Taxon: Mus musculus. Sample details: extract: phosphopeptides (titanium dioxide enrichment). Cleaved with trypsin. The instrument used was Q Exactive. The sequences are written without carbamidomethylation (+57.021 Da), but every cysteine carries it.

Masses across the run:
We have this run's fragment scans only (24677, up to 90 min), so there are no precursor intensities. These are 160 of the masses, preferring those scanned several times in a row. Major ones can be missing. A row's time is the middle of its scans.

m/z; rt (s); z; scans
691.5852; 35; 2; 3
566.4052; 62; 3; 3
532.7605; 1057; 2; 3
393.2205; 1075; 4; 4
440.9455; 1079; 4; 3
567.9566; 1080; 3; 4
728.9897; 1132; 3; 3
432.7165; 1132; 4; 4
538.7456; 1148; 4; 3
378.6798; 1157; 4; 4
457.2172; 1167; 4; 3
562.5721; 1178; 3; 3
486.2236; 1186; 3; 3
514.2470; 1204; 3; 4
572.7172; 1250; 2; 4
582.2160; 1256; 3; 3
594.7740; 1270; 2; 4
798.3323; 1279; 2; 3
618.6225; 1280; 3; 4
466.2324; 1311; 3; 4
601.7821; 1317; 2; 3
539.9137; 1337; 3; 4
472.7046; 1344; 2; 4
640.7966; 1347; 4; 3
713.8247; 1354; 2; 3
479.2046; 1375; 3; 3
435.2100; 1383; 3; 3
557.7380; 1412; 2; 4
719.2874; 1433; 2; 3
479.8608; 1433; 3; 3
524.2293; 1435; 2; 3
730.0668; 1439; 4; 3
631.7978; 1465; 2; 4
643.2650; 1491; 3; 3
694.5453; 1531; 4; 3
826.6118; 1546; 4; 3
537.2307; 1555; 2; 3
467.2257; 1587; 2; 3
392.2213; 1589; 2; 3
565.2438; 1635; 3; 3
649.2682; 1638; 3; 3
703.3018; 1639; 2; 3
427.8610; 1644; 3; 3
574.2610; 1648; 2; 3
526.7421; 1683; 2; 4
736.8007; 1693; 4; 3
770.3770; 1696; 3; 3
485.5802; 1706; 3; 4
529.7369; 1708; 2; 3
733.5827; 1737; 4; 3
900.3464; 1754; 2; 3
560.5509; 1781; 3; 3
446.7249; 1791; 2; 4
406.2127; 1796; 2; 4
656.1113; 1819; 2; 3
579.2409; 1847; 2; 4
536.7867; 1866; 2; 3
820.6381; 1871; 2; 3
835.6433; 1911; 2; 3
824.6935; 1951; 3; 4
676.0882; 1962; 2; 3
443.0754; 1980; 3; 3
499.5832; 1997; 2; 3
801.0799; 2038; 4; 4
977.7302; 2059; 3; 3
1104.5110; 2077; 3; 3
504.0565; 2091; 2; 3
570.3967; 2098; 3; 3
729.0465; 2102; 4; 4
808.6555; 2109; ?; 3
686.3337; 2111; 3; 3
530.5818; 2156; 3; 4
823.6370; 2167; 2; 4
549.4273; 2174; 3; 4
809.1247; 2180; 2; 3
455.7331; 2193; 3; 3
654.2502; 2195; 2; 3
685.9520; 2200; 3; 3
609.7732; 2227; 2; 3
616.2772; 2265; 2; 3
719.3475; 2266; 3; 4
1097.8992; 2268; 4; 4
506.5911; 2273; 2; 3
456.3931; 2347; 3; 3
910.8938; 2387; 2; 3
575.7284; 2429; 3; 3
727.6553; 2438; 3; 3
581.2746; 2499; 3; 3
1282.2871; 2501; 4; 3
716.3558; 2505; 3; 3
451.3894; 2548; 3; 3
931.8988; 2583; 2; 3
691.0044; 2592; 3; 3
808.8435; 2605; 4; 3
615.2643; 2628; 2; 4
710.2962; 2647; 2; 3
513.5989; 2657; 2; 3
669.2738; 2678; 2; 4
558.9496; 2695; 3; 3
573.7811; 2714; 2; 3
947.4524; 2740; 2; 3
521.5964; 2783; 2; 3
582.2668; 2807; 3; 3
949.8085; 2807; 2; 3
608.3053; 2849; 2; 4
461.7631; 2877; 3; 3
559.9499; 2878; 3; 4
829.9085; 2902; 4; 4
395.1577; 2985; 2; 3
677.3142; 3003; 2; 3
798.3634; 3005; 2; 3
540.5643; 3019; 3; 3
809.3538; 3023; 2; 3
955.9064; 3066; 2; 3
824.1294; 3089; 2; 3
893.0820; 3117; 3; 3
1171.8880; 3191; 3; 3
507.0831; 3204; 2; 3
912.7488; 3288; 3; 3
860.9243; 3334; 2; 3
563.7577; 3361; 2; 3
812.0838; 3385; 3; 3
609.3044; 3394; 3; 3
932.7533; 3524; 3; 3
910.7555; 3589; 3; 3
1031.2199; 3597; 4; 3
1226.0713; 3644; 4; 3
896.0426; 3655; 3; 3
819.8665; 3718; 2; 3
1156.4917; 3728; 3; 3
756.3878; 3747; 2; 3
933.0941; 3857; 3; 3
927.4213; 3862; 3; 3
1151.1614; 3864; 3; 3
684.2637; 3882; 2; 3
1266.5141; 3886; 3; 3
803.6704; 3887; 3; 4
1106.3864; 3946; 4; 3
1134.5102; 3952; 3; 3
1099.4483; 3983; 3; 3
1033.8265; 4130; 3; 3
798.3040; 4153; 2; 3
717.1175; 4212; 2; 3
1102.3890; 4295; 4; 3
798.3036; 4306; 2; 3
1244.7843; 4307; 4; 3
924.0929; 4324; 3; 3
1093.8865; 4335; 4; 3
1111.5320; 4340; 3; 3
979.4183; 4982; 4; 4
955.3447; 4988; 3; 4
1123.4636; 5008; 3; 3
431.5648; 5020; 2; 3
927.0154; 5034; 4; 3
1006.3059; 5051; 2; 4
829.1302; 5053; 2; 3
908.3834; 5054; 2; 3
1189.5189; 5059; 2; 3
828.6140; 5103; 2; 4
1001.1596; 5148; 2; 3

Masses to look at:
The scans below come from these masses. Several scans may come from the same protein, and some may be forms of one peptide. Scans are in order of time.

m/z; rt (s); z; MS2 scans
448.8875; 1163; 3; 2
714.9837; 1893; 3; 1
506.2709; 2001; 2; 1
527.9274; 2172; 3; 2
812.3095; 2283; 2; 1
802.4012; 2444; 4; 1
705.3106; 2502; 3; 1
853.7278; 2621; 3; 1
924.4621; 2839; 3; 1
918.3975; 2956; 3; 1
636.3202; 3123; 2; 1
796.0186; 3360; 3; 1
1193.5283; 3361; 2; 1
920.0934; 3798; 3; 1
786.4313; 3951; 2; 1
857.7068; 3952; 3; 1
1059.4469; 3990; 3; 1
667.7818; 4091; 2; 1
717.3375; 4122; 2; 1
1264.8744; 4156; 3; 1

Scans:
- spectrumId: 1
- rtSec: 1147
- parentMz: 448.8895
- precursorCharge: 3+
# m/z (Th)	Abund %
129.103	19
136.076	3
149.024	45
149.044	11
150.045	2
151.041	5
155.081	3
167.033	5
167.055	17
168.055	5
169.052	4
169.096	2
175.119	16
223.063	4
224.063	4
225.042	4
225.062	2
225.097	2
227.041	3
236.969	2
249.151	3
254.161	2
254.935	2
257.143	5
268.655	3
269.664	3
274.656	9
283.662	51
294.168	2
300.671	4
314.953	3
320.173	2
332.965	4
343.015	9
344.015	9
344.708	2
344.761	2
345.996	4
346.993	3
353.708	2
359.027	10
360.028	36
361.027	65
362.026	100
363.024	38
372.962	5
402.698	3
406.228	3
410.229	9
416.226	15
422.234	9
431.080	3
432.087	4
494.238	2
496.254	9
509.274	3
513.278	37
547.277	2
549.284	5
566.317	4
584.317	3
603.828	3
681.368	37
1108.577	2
Call: RRPSS[Phospho]PAPGPSR - 0.95
Peak assignments:
| m/z | ion |
|---|---|
| 175.119 | y1 +R |
| 416.226 | y4 +GPS |
| 513.278 | y5 +P |
| 257.143 | y5++ |
| 584.317 | y6 +A |
| 681.368 | y7 +P |
| 249.151 | b4++ |
| 496.254 | y5-NH3 |
| 566.317 | b5-H3PO4 |
| 283.662 | b5-H3PO4++ |

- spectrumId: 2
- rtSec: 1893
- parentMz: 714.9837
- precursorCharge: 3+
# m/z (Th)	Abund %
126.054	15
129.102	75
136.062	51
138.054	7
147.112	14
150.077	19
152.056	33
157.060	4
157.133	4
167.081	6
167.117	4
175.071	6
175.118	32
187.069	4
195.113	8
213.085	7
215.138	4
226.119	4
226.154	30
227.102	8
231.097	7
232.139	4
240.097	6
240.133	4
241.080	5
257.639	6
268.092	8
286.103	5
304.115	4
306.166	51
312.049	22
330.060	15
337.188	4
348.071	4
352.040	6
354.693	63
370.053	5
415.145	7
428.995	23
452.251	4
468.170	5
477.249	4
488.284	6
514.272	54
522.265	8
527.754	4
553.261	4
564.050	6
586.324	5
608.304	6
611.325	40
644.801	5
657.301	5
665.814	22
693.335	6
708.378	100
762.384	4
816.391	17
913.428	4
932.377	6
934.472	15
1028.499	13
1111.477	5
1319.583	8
Call: DSTEAPKPESS[Phospho]PEPPPGQGR - 0.45; alternatively DSTEAPKPES[Phospho]SPEPPPGQGR - 0.45
Localization is not certain.
Peak assignments (top candidate):
| m/z | ion |
|---|---|
| 175.118 | y1 +R |
| 232.139 | y2 +G |
| 514.272 | y5 +PGQ |
| 257.639 | y5++ |
| 611.325 | y6 +P |
| 306.166 | y6++ |
| 708.378 | y7 +P |
| 354.693 | y7++ |
| 934.472 | y9 +PE |
| 304.115 | b3 +DST |
| 286.103 | b3-H2O |
| 415.145 | b4-H2O |
| 175.071 | a2 |
| 167.117 | int. PP-CO |
| 195.113 | int. PP |
| 213.085 | int. TE-H2O |
| 226.154 | int. PK |
| 227.102 | int. PE |
| 231.097 | int. TE |
| 452.251 | int. PKPE |

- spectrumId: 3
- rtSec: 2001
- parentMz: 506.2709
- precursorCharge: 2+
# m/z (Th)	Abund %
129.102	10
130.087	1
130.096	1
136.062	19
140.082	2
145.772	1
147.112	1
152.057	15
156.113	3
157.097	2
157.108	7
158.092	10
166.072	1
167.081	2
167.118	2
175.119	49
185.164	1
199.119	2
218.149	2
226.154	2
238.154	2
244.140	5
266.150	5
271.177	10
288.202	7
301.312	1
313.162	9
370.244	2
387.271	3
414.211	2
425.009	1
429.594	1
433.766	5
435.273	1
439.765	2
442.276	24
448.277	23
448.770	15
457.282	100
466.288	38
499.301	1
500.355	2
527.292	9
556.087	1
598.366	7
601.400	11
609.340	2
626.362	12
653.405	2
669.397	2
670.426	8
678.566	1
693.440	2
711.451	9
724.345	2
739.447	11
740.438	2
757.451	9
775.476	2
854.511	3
Call: RSS[Phospho]TIVLR - 0.95
Peak assignments:
| m/z | ion |
|---|---|
| 175.119 | y1 +R |
| 288.202 | y2 +L |
| 387.271 | y3 +V |
| 500.355 | y4 +I |
| 601.400 | y5 +T |
| 244.140 | b2 +RS |
| 724.345 | b6 |
| 157.108 | y1-H2O |
| 158.092 | y1-NH3 |
| 271.177 | y2-NH3 |
| 370.244 | y3-NH3 |
| 670.426 | y6-H3PO4 |
| 757.451 | y7-H3PO4 |
| 313.162 | b3-H3PO4 |
| 414.211 | b4-H3PO4 |
| 527.292 | b5-H3PO4 |
| 626.362 | b6-H3PO4 |
| 739.447 | b7-H3PO4 |
| 457.282 | parent-H3PO4++ |

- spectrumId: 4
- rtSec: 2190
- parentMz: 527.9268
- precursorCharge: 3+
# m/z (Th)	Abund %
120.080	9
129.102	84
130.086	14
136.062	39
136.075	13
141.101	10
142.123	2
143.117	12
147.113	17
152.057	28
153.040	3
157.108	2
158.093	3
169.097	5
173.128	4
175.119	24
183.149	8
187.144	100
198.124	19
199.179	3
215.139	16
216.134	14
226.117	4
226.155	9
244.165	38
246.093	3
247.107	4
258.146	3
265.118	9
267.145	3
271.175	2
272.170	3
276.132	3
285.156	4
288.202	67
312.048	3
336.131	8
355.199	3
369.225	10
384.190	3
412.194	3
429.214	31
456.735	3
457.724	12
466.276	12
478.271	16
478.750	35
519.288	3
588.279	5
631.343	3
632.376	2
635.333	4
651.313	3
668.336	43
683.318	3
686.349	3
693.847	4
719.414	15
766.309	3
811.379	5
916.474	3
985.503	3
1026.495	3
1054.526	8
Call: TLS[Phospho]KSEHSLFQPK - 0.50; alternatively TLSKS[Phospho]EHSLFQPK - 0.45
Localization is not certain.
Peak assignments (top candidate):
| m/z | ion |
|---|---|
| 147.113 | y1 +K |
| 244.165 | y2 +P |
| 519.288 | y4 +FQ |
| 632.376 | y5 +L |
| 719.414 | y6 +S |
| 985.503 | y8 +EH |
| 215.139 | b2 +TL |
| 129.102 | y1-H2O |
| 130.086 | y1-NH3 |
| 226.155 | y2-H2O |
| 355.199 | y3-NH3 |
| 1054.526 | y9-H2O |
| 635.333 | y11-H3PO4++ |
| 247.107 | b4-NH3++ |
| 187.144 | a2 |
| 120.080 | immonium F |

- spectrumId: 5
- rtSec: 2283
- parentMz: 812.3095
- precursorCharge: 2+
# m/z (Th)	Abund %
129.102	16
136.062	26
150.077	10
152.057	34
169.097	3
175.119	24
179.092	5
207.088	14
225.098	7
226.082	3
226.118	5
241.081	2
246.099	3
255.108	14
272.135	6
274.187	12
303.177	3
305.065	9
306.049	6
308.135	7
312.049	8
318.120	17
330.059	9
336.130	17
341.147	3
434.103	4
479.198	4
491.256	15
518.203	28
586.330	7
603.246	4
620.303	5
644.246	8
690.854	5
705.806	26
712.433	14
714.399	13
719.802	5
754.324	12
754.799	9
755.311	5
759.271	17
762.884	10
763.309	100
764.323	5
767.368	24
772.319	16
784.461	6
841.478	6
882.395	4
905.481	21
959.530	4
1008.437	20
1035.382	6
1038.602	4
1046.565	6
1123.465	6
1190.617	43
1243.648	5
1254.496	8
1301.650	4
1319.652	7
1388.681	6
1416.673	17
Call: DRMDGS[Phospho]DFESTGAR - 0.99
Peak assignments:
| m/z | ion |
|---|---|
| 175.119 | y1 +R |
| 303.177 | y3 +GA |
| 491.256 | y5 +ST |
| 620.303 | y6 +E |
| 767.368 | y7 +F |
| 882.395 | y8 +D |
| 754.799 | y13++ |
| 272.135 | b2 +DR |
| 518.203 | b4 +MD |
| 1008.437 | y10-H3PO4 |
| 1123.465 | y11-H3PO4 |
| 1254.496 | y12-H3PO4 |
| 705.806 | y13-H3PO4++ |
| 255.108 | b2-NH3 |
| 644.246 | b6-H3PO4 |
| 759.271 | b7-H3PO4 |
| 1035.382 | b9-H3PO4 |

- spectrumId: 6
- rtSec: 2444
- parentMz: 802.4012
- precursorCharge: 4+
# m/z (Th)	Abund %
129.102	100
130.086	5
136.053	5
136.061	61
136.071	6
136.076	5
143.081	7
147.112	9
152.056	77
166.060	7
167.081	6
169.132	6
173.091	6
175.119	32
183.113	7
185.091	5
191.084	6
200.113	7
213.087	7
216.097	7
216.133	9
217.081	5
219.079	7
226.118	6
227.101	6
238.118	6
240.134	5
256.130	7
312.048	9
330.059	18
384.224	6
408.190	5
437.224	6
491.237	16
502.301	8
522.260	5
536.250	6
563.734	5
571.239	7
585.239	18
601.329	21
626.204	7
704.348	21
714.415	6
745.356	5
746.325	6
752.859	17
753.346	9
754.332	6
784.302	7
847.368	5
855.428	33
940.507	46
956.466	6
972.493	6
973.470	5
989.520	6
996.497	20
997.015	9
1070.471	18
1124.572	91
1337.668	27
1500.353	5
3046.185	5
Call: QGRPS[Phospho]PTSPVKPSSPASKPDGQPELPLTDR - 0.30; alternatively QGRPSPTS[Phospho]PVKPSSPASKPDGQPELPLTDR - 0.25; alternatively something unlisted - 0.45
Localization is not certain.
Peak assignments (top candidate):
| m/z | ion |
|---|---|
| 175.119 | y1 +R |
| 601.329 | y5 |
| 714.415 | y6 +L |
| 940.507 | y8 +PE |
| 1337.668 | y12 |
| 996.497 | y19++ |
| 989.520 | b10-H3PO4 |
| 1070.471 | b10-NH3 |

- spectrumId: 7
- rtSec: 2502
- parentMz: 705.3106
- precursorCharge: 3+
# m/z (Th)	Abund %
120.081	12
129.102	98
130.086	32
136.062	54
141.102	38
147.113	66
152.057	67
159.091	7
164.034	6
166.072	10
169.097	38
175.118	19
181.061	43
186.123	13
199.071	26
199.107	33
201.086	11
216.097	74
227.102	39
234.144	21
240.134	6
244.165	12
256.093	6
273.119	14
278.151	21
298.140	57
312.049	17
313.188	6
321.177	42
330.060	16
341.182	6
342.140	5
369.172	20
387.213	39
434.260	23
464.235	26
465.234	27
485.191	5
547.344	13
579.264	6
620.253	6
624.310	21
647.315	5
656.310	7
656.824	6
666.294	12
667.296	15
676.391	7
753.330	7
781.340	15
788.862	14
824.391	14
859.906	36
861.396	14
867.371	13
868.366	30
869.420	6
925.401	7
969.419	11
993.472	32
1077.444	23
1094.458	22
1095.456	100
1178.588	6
Call: APEAAVS[Phospho]DDGKSDDELLSSK - 0.99
Peak assignments:
| m/z | ion |
|---|---|
| 147.113 | y1 +K |
| 234.144 | y2 +S |
| 321.177 | y3 +S |
| 434.260 | y4 +L |
| 547.344 | y5 +L |
| 676.391 | y6 +E |
| 993.472 | y9 +SDD |
| 1178.588 | y11 +GK |
| 647.315 | y12++ +D |
| 169.097 | b2 +AP |
| 298.140 | b3 +E |
| 129.102 | y1-H2O |
| 130.086 | y1-NH3 |
| 788.862 | y15-H3PO4++ |
| 824.391 | y16-H3PO4++ |
| 859.906 | y17-H3PO4++ |
| 141.102 | a2 |

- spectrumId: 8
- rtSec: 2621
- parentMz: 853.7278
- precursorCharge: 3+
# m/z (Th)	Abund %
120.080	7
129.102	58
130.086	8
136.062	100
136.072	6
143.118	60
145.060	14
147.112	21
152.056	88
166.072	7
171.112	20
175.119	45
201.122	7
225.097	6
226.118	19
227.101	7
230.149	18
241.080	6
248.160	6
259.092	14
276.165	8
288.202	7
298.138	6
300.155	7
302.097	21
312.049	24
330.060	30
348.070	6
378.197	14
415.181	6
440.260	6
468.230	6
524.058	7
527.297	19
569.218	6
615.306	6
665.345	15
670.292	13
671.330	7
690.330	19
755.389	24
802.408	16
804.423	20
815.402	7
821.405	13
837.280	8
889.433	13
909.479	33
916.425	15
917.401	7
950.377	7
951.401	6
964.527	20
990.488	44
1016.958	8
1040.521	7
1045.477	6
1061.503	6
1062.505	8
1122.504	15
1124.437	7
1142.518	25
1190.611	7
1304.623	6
Call: RQNS[Phospho]SDSISSLNSITSHSSIGSSK - 0.55; alternatively RQNSS[Phospho]DSISSLNSITSHSSIGSSK - 0.30; alternatively something unlisted - 0.15
Localization is not certain.
Peak assignments (top candidate):
| m/z | ion |
|---|---|
| 147.112 | y1 +K |
| 378.197 | y4 +GSS |
| 665.345 | y7 +SSI |
| 802.408 | y8 +H |
| 889.433 | y9 +S |
| 990.488 | y10 +T |
| 1190.611 | y12 +SI |
| 1304.623 | y13 +N |
| 129.102 | y1-H2O |
| 130.086 | y1-NH3 |
| 468.230 | b4-H3PO4 |
| 670.292 | b6-H3PO4 |
| 837.280 | b7-H2O |
| 950.377 | b8-H2O |
| 1124.437 | b10-H2O |

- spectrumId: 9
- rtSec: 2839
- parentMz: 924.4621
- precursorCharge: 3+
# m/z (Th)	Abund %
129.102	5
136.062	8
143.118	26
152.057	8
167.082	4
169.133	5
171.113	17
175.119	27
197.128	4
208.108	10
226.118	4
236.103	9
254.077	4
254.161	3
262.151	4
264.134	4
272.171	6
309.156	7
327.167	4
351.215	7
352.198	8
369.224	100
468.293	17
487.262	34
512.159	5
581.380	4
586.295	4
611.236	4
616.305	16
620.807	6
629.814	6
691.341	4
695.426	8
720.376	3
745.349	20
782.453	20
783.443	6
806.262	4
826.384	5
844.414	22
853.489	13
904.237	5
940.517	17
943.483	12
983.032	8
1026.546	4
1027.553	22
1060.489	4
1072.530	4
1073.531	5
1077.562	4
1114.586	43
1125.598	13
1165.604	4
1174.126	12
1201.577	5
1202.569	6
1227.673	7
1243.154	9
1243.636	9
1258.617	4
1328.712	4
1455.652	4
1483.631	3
Call: AVSS[Phospho]PPTSPRPGSAATISSSASNIVPPR - 0.80; alternatively AVS[Phospho]SPPTSPRPGSAATISSSASNIVPPR - 0.15
Localization is not certain.
Peak assignments (top candidate):
| m/z | ion |
|---|---|
| 175.119 | y1 +R |
| 272.171 | y2 +P |
| 369.224 | y3 +P |
| 468.293 | y4 +V |
| 581.380 | y5 +I |
| 695.426 | y6 +N |
| 782.453 | y7 +S |
| 853.489 | y8 +A |
| 940.517 | y9 +S |
| 1027.553 | y10 +S |
| 1114.586 | y11 +S |
| 1227.673 | y12 +I |
| 1328.712 | y13 +T |
| 983.032 | y20++ |
| 1026.546 | y21++ +S |
| 1125.598 | y23++ +PT |
| 1174.126 | y24++ +P |
| 171.113 | b2 +AV |
| 1060.489 | b10 |
| 254.161 | y2-H2O |
| 351.215 | y3-H2O |
| 352.198 | y3-NH3 |
| 1165.604 | y24-NH3++ |
| 327.167 | b4-H3PO4 |
| 143.118 | a2 |
| 169.133 | int. VP-CO |
| 197.128 | int. VP |

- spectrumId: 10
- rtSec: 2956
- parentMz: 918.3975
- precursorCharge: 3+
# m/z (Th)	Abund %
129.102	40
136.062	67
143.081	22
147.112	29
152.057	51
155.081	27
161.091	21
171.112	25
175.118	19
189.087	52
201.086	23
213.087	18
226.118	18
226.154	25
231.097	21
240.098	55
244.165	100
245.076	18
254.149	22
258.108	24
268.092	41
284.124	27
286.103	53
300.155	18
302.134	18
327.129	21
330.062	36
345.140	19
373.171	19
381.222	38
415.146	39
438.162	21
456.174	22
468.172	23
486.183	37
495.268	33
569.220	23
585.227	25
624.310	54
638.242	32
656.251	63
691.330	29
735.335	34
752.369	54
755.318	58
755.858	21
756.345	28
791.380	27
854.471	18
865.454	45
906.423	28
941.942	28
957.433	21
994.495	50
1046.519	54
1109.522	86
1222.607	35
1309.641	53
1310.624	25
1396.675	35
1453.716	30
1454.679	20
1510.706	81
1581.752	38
Call: STS[Phospho]SEEAVATEAGGSSLDELQENHPK - 0.60; alternatively STSS[Phospho]EEAVATEAGGSSLDELQENHPK - 0.35
Localization is not certain.
Peak assignments (top candidate):
| m/z | ion |
|---|---|
| 147.112 | y1 +K |
| 244.165 | y2 +P |
| 381.222 | y3 +H |
| 495.268 | y4 +N |
| 624.310 | y5 +E |
| 752.369 | y6 +Q |
| 865.454 | y7 +L |
| 994.495 | y8 +E |
| 1109.522 | y9 +D |
| 1222.607 | y10 +L |
| 1309.641 | y11 +S |
| 1396.675 | y12 +S |
| 1510.706 | y14 +GG |
| 755.858 | y14++ |
| 1581.752 | y15 +A |
| 791.380 | y15++ |
| 906.423 | y17++ +TE |
| 941.942 | y18++ +A |
| 189.087 | b2 +ST |
| 129.102 | y1-H2O |
| 226.154 | y2-H2O |
| 258.108 | b3-H3PO4 |
| 345.140 | b4-H3PO4 |
| 161.091 | a2 |
| 171.112 | int. AV |
| 201.086 | int. EA |
| 213.087 | int. TE-H2O |
| 231.097 | int. TE |
| 245.076 | int. DE |
| 284.124 | int. ATE-H2O |
| 300.155 | int. EAV |
| 302.134 | int. ATE |
| 373.171 | int. ATEA |

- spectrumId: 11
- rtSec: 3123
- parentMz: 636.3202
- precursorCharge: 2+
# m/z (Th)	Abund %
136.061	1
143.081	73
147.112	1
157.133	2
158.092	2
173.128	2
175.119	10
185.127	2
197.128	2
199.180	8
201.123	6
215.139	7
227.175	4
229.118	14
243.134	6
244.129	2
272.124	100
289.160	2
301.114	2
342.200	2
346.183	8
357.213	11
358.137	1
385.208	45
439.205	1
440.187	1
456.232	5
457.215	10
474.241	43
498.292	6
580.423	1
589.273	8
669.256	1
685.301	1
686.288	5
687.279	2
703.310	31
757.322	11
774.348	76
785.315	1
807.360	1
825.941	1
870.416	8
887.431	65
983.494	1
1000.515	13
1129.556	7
Call: AAELFVET[Phospho]IAK - 0.60; alternatively something unlisted - 0.40
Peak assignments:
| m/z | ion |
|---|---|
| 147.112 | y1 +K |
| 887.431 | y7 |
| 1000.515 | y8 +L |
| 1129.556 | y9 +E |
| 143.081 | b2 +AA |
| 272.124 | b3 +E |
| 385.208 | b4 +L |
| 201.123 | y2-NH3 |
| 983.494 | y8-NH3 |
| 244.129 | a3 |
| 357.213 | a4 |
| 157.133 | int. IA-CO |
| 185.127 | int. IA |
| 215.139 | int. EL-CO |
| 229.118 | int. VE |
| 243.134 | int. EL |

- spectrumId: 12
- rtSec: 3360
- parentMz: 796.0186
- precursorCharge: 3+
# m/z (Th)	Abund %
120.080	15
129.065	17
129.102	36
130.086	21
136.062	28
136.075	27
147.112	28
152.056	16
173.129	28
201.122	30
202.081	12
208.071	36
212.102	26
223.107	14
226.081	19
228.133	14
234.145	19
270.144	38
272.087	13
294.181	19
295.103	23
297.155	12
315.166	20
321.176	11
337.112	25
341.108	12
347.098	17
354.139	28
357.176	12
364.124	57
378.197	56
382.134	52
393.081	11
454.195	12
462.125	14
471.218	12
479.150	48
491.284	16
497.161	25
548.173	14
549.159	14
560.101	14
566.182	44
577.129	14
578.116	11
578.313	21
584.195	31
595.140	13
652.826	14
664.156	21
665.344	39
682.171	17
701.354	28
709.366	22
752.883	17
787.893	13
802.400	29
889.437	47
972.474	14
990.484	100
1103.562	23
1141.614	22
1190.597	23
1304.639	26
Call: [Gln->pyro-Glu]-QNS[Phospho]SDSISSLNSITSHSSIGSSK - 0.98
Peak assignments:
| m/z | ion |
|---|---|
| 147.112 | y1 +K |
| 234.145 | y2 +S |
| 321.176 | y3 +S |
| 378.197 | y4 +G |
| 491.284 | y5 +I |
| 578.313 | y6 +S |
| 665.344 | y7 +S |
| 802.400 | y8 +H |
| 889.437 | y9 +S |
| 990.484 | y10 +T |
| 1103.562 | y11 +I |
| 1190.597 | y12 +S |
| 1304.639 | y13 +N |
| 652.826 | y13++ |
| 709.366 | y14++ +L |
| 752.883 | y15++ +S |
| 226.081 | b2 +[Gln->pyro-Glu]-QN |
| 393.081 | b3 +S[Phospho] |
| 595.140 | b5 +SD |
| 682.171 | b6 +S |
| 129.102 | y1-H2O |
| 130.086 | y1-NH3 |
| 972.474 | y10-H2O |
| 787.893 | y16-NH3++ |
| 208.071 | b2-H2O |
| 295.103 | b3-H3PO4 |
| 382.134 | b4-H3PO4 |
| 497.161 | b5-H3PO4 |
| 577.129 | b5-H2O |
| 578.116 | b5-NH3 |
| 584.195 | b6-H3PO4 |
| 664.156 | b6-H2O |
| 173.129 | int. SI-CO |
| 201.122 | int. SI |
| 202.081 | int. NS |
| 228.133 | int. LN |
| 297.155 | int. SLN-H2O |
| 315.166 | int. SLN |

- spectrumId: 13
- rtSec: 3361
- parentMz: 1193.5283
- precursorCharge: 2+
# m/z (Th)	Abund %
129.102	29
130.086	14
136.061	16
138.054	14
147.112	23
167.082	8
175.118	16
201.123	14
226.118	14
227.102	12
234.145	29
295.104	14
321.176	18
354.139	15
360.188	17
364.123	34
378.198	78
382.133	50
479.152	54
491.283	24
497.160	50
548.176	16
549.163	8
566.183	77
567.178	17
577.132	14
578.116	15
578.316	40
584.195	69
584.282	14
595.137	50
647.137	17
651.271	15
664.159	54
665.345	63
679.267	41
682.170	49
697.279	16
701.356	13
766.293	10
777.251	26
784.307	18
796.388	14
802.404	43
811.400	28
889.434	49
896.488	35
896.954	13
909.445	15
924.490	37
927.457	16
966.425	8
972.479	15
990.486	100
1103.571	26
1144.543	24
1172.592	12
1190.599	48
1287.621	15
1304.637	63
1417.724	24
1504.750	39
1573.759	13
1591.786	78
The same neutral mass as scan 12, in a different charge state and at about the same time. Recurring here: that scan's y6, y7, y8, y9, y10, y11, y12 and y13.
Call: [Gln->pyro-Glu]-QNS[Phospho]SDSISSLNSITSHSSIGSSK - 0.80; alternatively [Gln->pyro-Glu]-QNSS[Phospho]DSISSLNSITSHSSIGSSK - 0.20
Localization is not certain.
Peak assignments (top candidate):
| m/z | ion |
|---|---|
| 147.112 | y1 +K |
| 234.145 | y2 +S |
| 321.176 | y3 +S |
| 378.198 | y4 +G |
| 491.283 | y5 +I |
| 578.316 | y6 +S |
| 665.345 | y7 +S |
| 802.404 | y8 +H |
| 889.434 | y9 +S |
| 990.486 | y10 +T |
| 1103.571 | y11 +I |
| 1190.599 | y12 +S |
| 1304.637 | y13 +N |
| 1417.724 | y14 +L |
| 1504.750 | y15 +S |
| 1591.786 | y16 +S |
| 595.137 | b5 |
| 682.170 | b6 +S |
| 129.102 | y1-H2O |
| 130.086 | y1-NH3 |
| 360.188 | y4-H2O |
| 972.479 | y10-H2O |
| 1172.592 | y12-H2O |
| 1287.621 | y13-NH3 |
| 295.104 | b3-H3PO4 |
| 382.133 | b4-H3PO4 |
| 497.160 | b5-H3PO4 |
| 577.132 | b5-H2O |
| 578.116 | b5-NH3 |
| 584.195 | b6-H3PO4 |
| 664.159 | b6-H2O |
| 697.279 | b7-H3PO4 |
| 777.251 | b7-H2O |
| 784.307 | b8-H3PO4 |
| 1144.543 | parent-H3PO4++ |
| 201.123 | int. SI |

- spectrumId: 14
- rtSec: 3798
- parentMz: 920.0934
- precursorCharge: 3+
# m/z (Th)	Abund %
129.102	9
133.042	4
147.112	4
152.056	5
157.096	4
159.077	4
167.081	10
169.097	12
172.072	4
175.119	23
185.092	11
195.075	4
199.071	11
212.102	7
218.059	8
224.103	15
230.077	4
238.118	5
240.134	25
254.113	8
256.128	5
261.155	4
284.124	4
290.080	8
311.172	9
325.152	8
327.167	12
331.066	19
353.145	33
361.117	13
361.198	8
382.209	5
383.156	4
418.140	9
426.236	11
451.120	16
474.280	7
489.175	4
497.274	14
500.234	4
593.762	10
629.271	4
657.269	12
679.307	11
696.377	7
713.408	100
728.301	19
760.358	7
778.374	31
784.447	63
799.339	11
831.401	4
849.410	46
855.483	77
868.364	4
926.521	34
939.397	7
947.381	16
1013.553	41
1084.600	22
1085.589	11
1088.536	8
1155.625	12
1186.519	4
Call: S[Phospho]PGEPSAAVAPAAAGCEAASAAAPAALWR - 0.99
Peak assignments:
| m/z | ion |
|---|---|
| 175.119 | y1 +R |
| 361.198 | y2 +W |
| 474.280 | y3 +L |
| 713.408 | y6 +PAA |
| 784.447 | y7 +A |
| 855.483 | y8 +A |
| 926.521 | y9 +A |
| 1013.553 | y10 +S |
| 1155.625 | y12 +AA |
| 451.120 | b4 |
| 947.381 | b10 |
| 1186.519 | b13 +PAA |
| 696.377 | y6-NH3 |
| 167.081 | b2-H3PO4 |
| 224.103 | b3-H3PO4 |
| 353.145 | b4-H3PO4 |
| 679.307 | b8-H3PO4 |
| 778.374 | b9-H3PO4 |
| 849.410 | b10-H3PO4 |
| 1088.536 | b13-H3PO4 |
| 157.096 | int. PS-CO |
| 159.077 | int. SA |
| 169.097 | int. AP |
| 185.092 | int. PS |
| 218.059 | int. GC |
| 238.118 | int. PSA-H2O |
| 240.134 | int. APA |
| 256.128 | int. PSA |
| 284.124 | int. PGE |
| 290.080 | int. CE |
| 311.172 | int. APAA |
| 327.167 | int. PSAA |
| 361.117 | int. CEA |
| 418.140 | int. AGCE |
| 426.236 | int. PSAAV |
| 497.274 | int. PSAAVA |
| 133.042 | immonium C(cam) |

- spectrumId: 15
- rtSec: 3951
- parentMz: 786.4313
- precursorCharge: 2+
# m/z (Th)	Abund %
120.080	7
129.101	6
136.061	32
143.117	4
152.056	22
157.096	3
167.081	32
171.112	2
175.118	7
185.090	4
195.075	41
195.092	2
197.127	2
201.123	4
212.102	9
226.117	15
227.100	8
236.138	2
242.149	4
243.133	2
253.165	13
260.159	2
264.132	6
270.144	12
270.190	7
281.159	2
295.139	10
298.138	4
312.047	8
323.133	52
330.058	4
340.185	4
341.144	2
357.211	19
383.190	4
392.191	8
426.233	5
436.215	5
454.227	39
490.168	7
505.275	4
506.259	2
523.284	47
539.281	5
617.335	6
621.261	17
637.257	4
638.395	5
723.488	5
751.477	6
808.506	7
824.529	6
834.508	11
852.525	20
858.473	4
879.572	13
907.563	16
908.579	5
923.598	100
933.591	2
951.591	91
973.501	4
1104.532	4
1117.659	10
Call: IRPTGLLTVPS[Phospho]PQI - 0.99
Peak assignments:
| m/z | ion |
|---|---|
| 260.159 | y2 +QI |
| 357.211 | y3 +P |
| 621.261 | y5 +PS[Phospho] |
| 270.190 | b2 +IR |
| 638.395 | b6 |
| 751.477 | b7 +L |
| 852.525 | b8 +T |
| 951.591 | b9 +V |
| 242.149 | y2-H2O |
| 243.133 | y2-NH3 |
| 340.185 | y3-NH3 |
| 426.233 | y4-H3PO4 |
| 523.284 | y5-H3PO4 |
| 253.165 | b2-NH3 |
| 834.508 | b8-H2O |
| 1117.659 | b11-H3PO4 |
| 723.488 | a7 |
| 824.529 | a8 |
| 923.598 | a9 |
| 490.168 | int. PS[Phospho]PQ |

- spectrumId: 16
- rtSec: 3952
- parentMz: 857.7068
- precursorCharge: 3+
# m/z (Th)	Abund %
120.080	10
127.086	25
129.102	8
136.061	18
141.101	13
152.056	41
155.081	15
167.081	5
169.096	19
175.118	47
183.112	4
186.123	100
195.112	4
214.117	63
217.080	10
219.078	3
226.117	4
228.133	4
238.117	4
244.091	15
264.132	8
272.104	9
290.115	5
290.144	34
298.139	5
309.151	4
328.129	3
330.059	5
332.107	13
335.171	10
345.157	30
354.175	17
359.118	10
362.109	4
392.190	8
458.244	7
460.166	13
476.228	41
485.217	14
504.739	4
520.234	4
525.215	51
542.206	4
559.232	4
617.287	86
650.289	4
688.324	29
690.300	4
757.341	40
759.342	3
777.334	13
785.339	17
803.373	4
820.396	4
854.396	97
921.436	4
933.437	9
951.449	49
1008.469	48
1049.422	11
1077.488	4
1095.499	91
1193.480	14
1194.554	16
Call: NVMSAFGLTDDQVSGPPS[Phospho]APTEDR - 0.99
Peak assignments:
| m/z | ion |
|---|---|
| 175.118 | y1 +R |
| 290.144 | y2 +D |
| 520.234 | y4 +TE |
| 617.287 | y5 +P |
| 309.151 | y5++ |
| 688.324 | y6 +A |
| 1049.422 | y9 +PPS[Phospho] |
| 525.215 | y9++ |
| 1193.480 | y11 +SG |
| 214.117 | b2 +NV |
| 345.157 | b3 +M |
| 650.289 | b6 +SAF |
| 820.396 | b8 +GL |
| 921.436 | b9 +T |
| 757.341 | y7-H3PO4 |
| 854.396 | y8-H3PO4 |
| 951.449 | y9-H3PO4 |
| 476.228 | y9-H3PO4++ |
| 1008.469 | y10-H3PO4 |
| 504.739 | y10-H3PO4++ |
| 1095.499 | y11-H3PO4 |
| 1194.554 | y12-H3PO4 |
| 328.129 | b3-NH3 |
| 485.217 | b5-H2O |
| 803.373 | b8-NH3 |
| 186.123 | a2 |
| 127.086 | int. GP-CO |
| 141.101 | int. AP-CO |
| 155.081 | int. GP |
| 169.096 | int. AP |
| 195.112 | int. PP |
| 217.080 | int. TD |
| 219.078 | int. MS |
| 228.133 | int. QV |
| 244.091 | int. DQ |
| 272.104 | int. MSA-H2O |
| 290.115 | int. MSA |
| 332.107 | int. TDD |
| 359.118 | int. DDQ |
| 362.109 | int. PPS[Phospho] |
| 460.166 | int. TDDQ |
| 120.080 | immonium F |

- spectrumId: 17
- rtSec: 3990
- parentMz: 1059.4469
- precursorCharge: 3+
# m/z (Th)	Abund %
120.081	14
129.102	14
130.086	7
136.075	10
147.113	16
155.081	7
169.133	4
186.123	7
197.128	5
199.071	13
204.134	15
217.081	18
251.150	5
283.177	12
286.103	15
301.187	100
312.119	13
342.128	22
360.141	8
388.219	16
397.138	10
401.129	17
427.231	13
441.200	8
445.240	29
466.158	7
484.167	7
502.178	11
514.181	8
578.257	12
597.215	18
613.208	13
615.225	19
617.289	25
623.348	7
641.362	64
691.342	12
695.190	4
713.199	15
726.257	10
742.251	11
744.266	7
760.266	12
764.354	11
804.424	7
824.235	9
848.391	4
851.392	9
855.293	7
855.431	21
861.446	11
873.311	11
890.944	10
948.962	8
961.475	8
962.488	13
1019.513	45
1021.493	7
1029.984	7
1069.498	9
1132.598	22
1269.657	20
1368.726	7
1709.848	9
Call: [Acetyl]-AS[Phospho]ESDTEEFYDAPEDVHLGTGYPVGSPGK - 0.60; alternatively [Acetyl]-ASES[Phospho]DTEEFYDAPEDVHLGTGYPVGSPGK - 0.35
Localization is not certain.
Peak assignments (top candidate):
| m/z | ion |
|---|---|
| 147.113 | y1 +K |
| 204.134 | y2 +G |
| 301.187 | y3 +P |
| 388.219 | y4 +S |
| 445.240 | y5 +G |
| 641.362 | y7 +PV |
| 804.424 | y8 +Y |
| 861.446 | y9 +G |
| 962.488 | y10 +T |
| 1019.513 | y11 +G |
| 1132.598 | y12 +L |
| 1269.657 | y13 +H |
| 1368.726 | y14 +V |
| 1709.848 | y17 +PED |
| 855.431 | y17++ |
| 890.944 | y18++ +A |
| 1029.984 | y20++ +YD |
| 713.199 | b6 |
| 129.102 | y1-H2O |
| 130.086 | y1-NH3 |
| 186.123 | y2-H2O |
| 283.177 | y3-H2O |
| 427.231 | y5-H2O |
| 623.348 | y7-H2O |
| 312.119 | b3-H3PO4 |
| 514.181 | b5-H3PO4 |
| 615.225 | b6-H3PO4 |
| 695.190 | b6-H2O |
| 744.266 | b7-H3PO4 |
| 824.235 | b7-H2O |
| 873.311 | b8-H3PO4 |
| 155.081 | int. PG |
| 169.133 | int. PV-CO |
| 197.128 | int. PV |
| 199.071 | int. ES-H2O |
| 217.081 | int. ES |
| 251.150 | int. HL |
| 342.128 | int. PED |
| 360.141 | int. TEE |
| 441.200 | int. PEDV |
| 578.257 | int. PEDVH |
| 691.342 | int. PEDVHL |
| 120.081 | immonium F |
| 136.075 | immonium Y |

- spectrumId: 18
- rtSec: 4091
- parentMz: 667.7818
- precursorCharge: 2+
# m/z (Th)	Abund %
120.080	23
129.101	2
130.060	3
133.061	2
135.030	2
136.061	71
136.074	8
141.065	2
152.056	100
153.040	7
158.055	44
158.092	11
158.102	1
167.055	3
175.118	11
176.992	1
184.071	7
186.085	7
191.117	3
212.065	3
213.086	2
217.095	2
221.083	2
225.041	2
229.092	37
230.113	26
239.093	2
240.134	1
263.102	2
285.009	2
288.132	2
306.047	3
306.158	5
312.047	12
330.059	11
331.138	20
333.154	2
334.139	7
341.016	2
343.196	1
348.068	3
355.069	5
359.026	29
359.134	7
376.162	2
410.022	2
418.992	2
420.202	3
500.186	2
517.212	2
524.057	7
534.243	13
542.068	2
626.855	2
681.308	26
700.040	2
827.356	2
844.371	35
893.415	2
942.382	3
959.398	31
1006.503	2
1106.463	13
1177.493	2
Call: [Carbamyl]-NAFDYFNNMR - 0.85; alternatively something unlisted - 0.15
Peak assignments:
| m/z | ion |
|---|---|
| 175.118 | y1 +R |
| 306.158 | y2 +M |
| 420.202 | y3 +N |
| 534.243 | y4 +N |
| 681.308 | y5 +F |
| 844.371 | y6 +Y |
| 959.398 | y7 +D |
| 1106.463 | y8 +F |
| 1177.493 | y9 +A |
| 158.055 | b1 +[Carbamyl]-N |
| 229.092 | b2 +A |
| 376.162 | b3 +F |
| 158.092 | y1-NH3 |
| 517.212 | y4-NH3 |
| 827.356 | y6-NH3 |
| 942.382 | y7-NH3 |
| 212.065 | b2-NH3 |
| 359.134 | b3-NH3 |
| 130.060 | a1 |
| 263.102 | int. FD |
| 334.139 | int. AFD |
| 120.080 | immonium F |
| 136.074 | immonium Y |

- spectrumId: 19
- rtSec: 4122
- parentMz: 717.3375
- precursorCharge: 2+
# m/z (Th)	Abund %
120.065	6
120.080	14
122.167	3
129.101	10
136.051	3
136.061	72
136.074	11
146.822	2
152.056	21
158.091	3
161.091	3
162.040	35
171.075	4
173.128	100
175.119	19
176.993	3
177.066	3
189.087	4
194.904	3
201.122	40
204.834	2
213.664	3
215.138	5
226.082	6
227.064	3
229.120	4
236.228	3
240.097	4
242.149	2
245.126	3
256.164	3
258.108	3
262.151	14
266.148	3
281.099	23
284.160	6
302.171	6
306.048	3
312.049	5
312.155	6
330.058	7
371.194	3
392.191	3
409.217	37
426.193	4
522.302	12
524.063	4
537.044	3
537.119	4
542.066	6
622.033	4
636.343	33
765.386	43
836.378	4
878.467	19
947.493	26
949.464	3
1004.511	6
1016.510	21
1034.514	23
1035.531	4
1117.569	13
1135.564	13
Call: SLTSS[Phospho]LENIFSR - 0.90; alternatively SLTS[Phospho]SLENIFSR - 0.10
Localization is not certain.
Peak assignments (top candidate):
| m/z | ion |
|---|---|
| 175.119 | y1 +R |
| 262.151 | y2 +S |
| 409.217 | y3 +F |
| 522.302 | y4 +I |
| 636.343 | y5 +N |
| 765.386 | y6 +E |
| 878.467 | y7 +L |
| 201.122 | b2 +SL |
| 302.171 | b3 +T |
| 158.091 | y1-NH3 |
| 245.126 | y2-NH3 |
| 392.191 | y3-NH3 |
| 947.493 | y8-H3PO4 |
| 1034.514 | y9-H3PO4 |
| 1135.564 | y10-H3PO4 |
| 284.160 | b3-H2O |
| 371.194 | b4-H2O |
| 173.128 | a2 |
| 161.091 | int. TS-CO |
| 171.075 | int. TS-H2O |
| 189.087 | int. TS |
| 215.138 | int. LT |
| 120.080 | immonium F |

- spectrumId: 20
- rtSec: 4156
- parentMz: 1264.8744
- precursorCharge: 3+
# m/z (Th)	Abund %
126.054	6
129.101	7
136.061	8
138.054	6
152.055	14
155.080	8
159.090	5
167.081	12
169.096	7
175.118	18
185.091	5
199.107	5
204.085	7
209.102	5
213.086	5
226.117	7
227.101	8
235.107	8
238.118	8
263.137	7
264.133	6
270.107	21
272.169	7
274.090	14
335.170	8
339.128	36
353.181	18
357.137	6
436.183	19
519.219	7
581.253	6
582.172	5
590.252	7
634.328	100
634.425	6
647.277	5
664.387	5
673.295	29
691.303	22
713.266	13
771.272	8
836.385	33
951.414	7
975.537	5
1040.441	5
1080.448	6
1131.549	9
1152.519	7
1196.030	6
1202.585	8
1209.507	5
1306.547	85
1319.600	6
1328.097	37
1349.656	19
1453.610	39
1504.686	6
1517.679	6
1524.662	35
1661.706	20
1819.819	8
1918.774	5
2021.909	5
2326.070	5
Call: DFSPGDS[Phospho]PPGTPPASPLSSAWHAFPEEDSDSPQFR - 0.50; alternatively DFS[Phospho]PGDSPPGTPPASPLSSAWHAFPEEDSDSPQFR - 0.30; alternatively something unlisted - 0.20
Localization is not certain.
Peak assignments (top candidate):
| m/z | ion |
|---|---|
| 175.118 | y1 +R |
| 634.328 | y5 |
| 836.385 | y7 +SD |
| 951.414 | y8 +D |
| 1080.448 | y9 +E |
| 1209.507 | y10 +E |
| 1306.547 | y11 +P |
| 1453.610 | y12 +F |
| 1524.662 | y13 +A |
| 1661.706 | y14 +H |
| 1328.097 | y24++ |
| 1319.600 | y24-NH3++ |
| 1040.441 | b11-H3PO4 |
| 235.107 | a2 |
| 155.080 | int. PG |
| 167.081 | int. SP-H2O |
| 169.096 | int. PA |
| 185.091 | int. SP |
| 199.107 | int. TP |
| 209.102 | int. HA |
| 226.117 | int. PQ |
| 227.101 | int. PE |
| 270.107 | int. PGD |
| 353.181 | int. PPGT |
| 357.137 | int. SPGD |
| 159.090 | immonium W |

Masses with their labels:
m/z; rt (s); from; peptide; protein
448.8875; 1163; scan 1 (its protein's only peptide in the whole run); RRPSS[Phospho]PAPGPSR; Cenpa (rests on one peptide)
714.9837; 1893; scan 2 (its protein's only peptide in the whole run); DSTEAPKPESS[Phospho]PEPPPGQGR (site uncertain); Ints1 (rests on one peptide)
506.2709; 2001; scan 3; RSS[Phospho]TIVLR; Nav1
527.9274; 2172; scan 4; TLS[Phospho]KSEHSLFQPK (site uncertain); Nav1
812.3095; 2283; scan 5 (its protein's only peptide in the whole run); DRMDGS[Phospho]DFESTGAR; Ing5 (rests on one peptide)
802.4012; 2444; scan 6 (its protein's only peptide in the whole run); QGRPS[Phospho]PTSPVKPSSPASKPDGQPELPLTDR (only a guess); Rapgef1, if the peptide is right (rests on one peptide)
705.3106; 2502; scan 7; APEAAVS[Phospho]DDGKSDDELLSSK; Nav1
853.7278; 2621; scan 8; RQNS[Phospho]SDSISSLNSITSHSSIGSSK (site uncertain); Nav1
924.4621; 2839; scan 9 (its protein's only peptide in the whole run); AVSS[Phospho]PPTSPRPGSAATISSSASNIVPPR (site uncertain); Srp72 (rests on one peptide)
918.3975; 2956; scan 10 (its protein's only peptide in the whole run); STS[Phospho]SEEAVATEAGGSSLDELQENHPK (site uncertain); Uri1 (rests on one peptide)
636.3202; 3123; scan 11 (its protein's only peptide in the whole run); AAELFVET[Phospho]IAK (uncertain); Pole4, if the peptide is right (rests on one peptide)
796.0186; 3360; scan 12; [Gln->pyro-Glu]-QNS[Phospho]SDSISSLNSITSHSSIGSSK; Nav1
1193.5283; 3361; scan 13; [Gln->pyro-Glu]-QNS[Phospho]SDSISSLNSITSHSSIGSSK (site uncertain); Nav1
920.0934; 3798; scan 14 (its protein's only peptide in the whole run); S[Phospho]PGEPSAAVAPAAAGCEAASAAAPAALWR; Sirt1 (rests on one peptide)
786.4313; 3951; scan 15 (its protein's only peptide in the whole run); IRPTGLLTVPS[Phospho]PQI; Tbck (rests on one peptide)
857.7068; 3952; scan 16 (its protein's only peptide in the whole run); NVMSAFGLTDDQVSGPPS[Phospho]APTEDR; Tfg (rests on one peptide)
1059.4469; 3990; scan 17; [Acetyl]-AS[Phospho]ESDTEEFYDAPEDVHLGTGYPVGSPGK (site uncertain); Wdr44
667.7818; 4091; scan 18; [Carbamyl]-NAFDYFNNMR; Wdr44
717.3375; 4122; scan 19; SLTSS[Phospho]LENIFSR (site uncertain); Tbc1d4
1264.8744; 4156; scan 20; DFSPGDS[Phospho]PPGTPPASPLSSAWHAFPEEDSDSPQFR (site uncertain); Tbc1d4

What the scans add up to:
- Scans 3, 4, 7, 8, 12 and 13: 5 peptides of Neuron navigator 1 (Nav1, Q8CH77). These scans cover residues 141-153, 191-210, 453-460 and 1176-1199 of its 1875 residues.
- Scans 17 and 18: 2 peptides of WD repeat-containing protein 44 (Wdr44, Q6NVE8). These scans cover residues 2-30 and 544-553 of its 915 residues.
- Scans 19 and 20: 2 peptides of TBC1 domain family member 4 (Tbc1d4, Q8BYJ6). These scans cover residues 573-584 and 610-644 of its 1307 residues.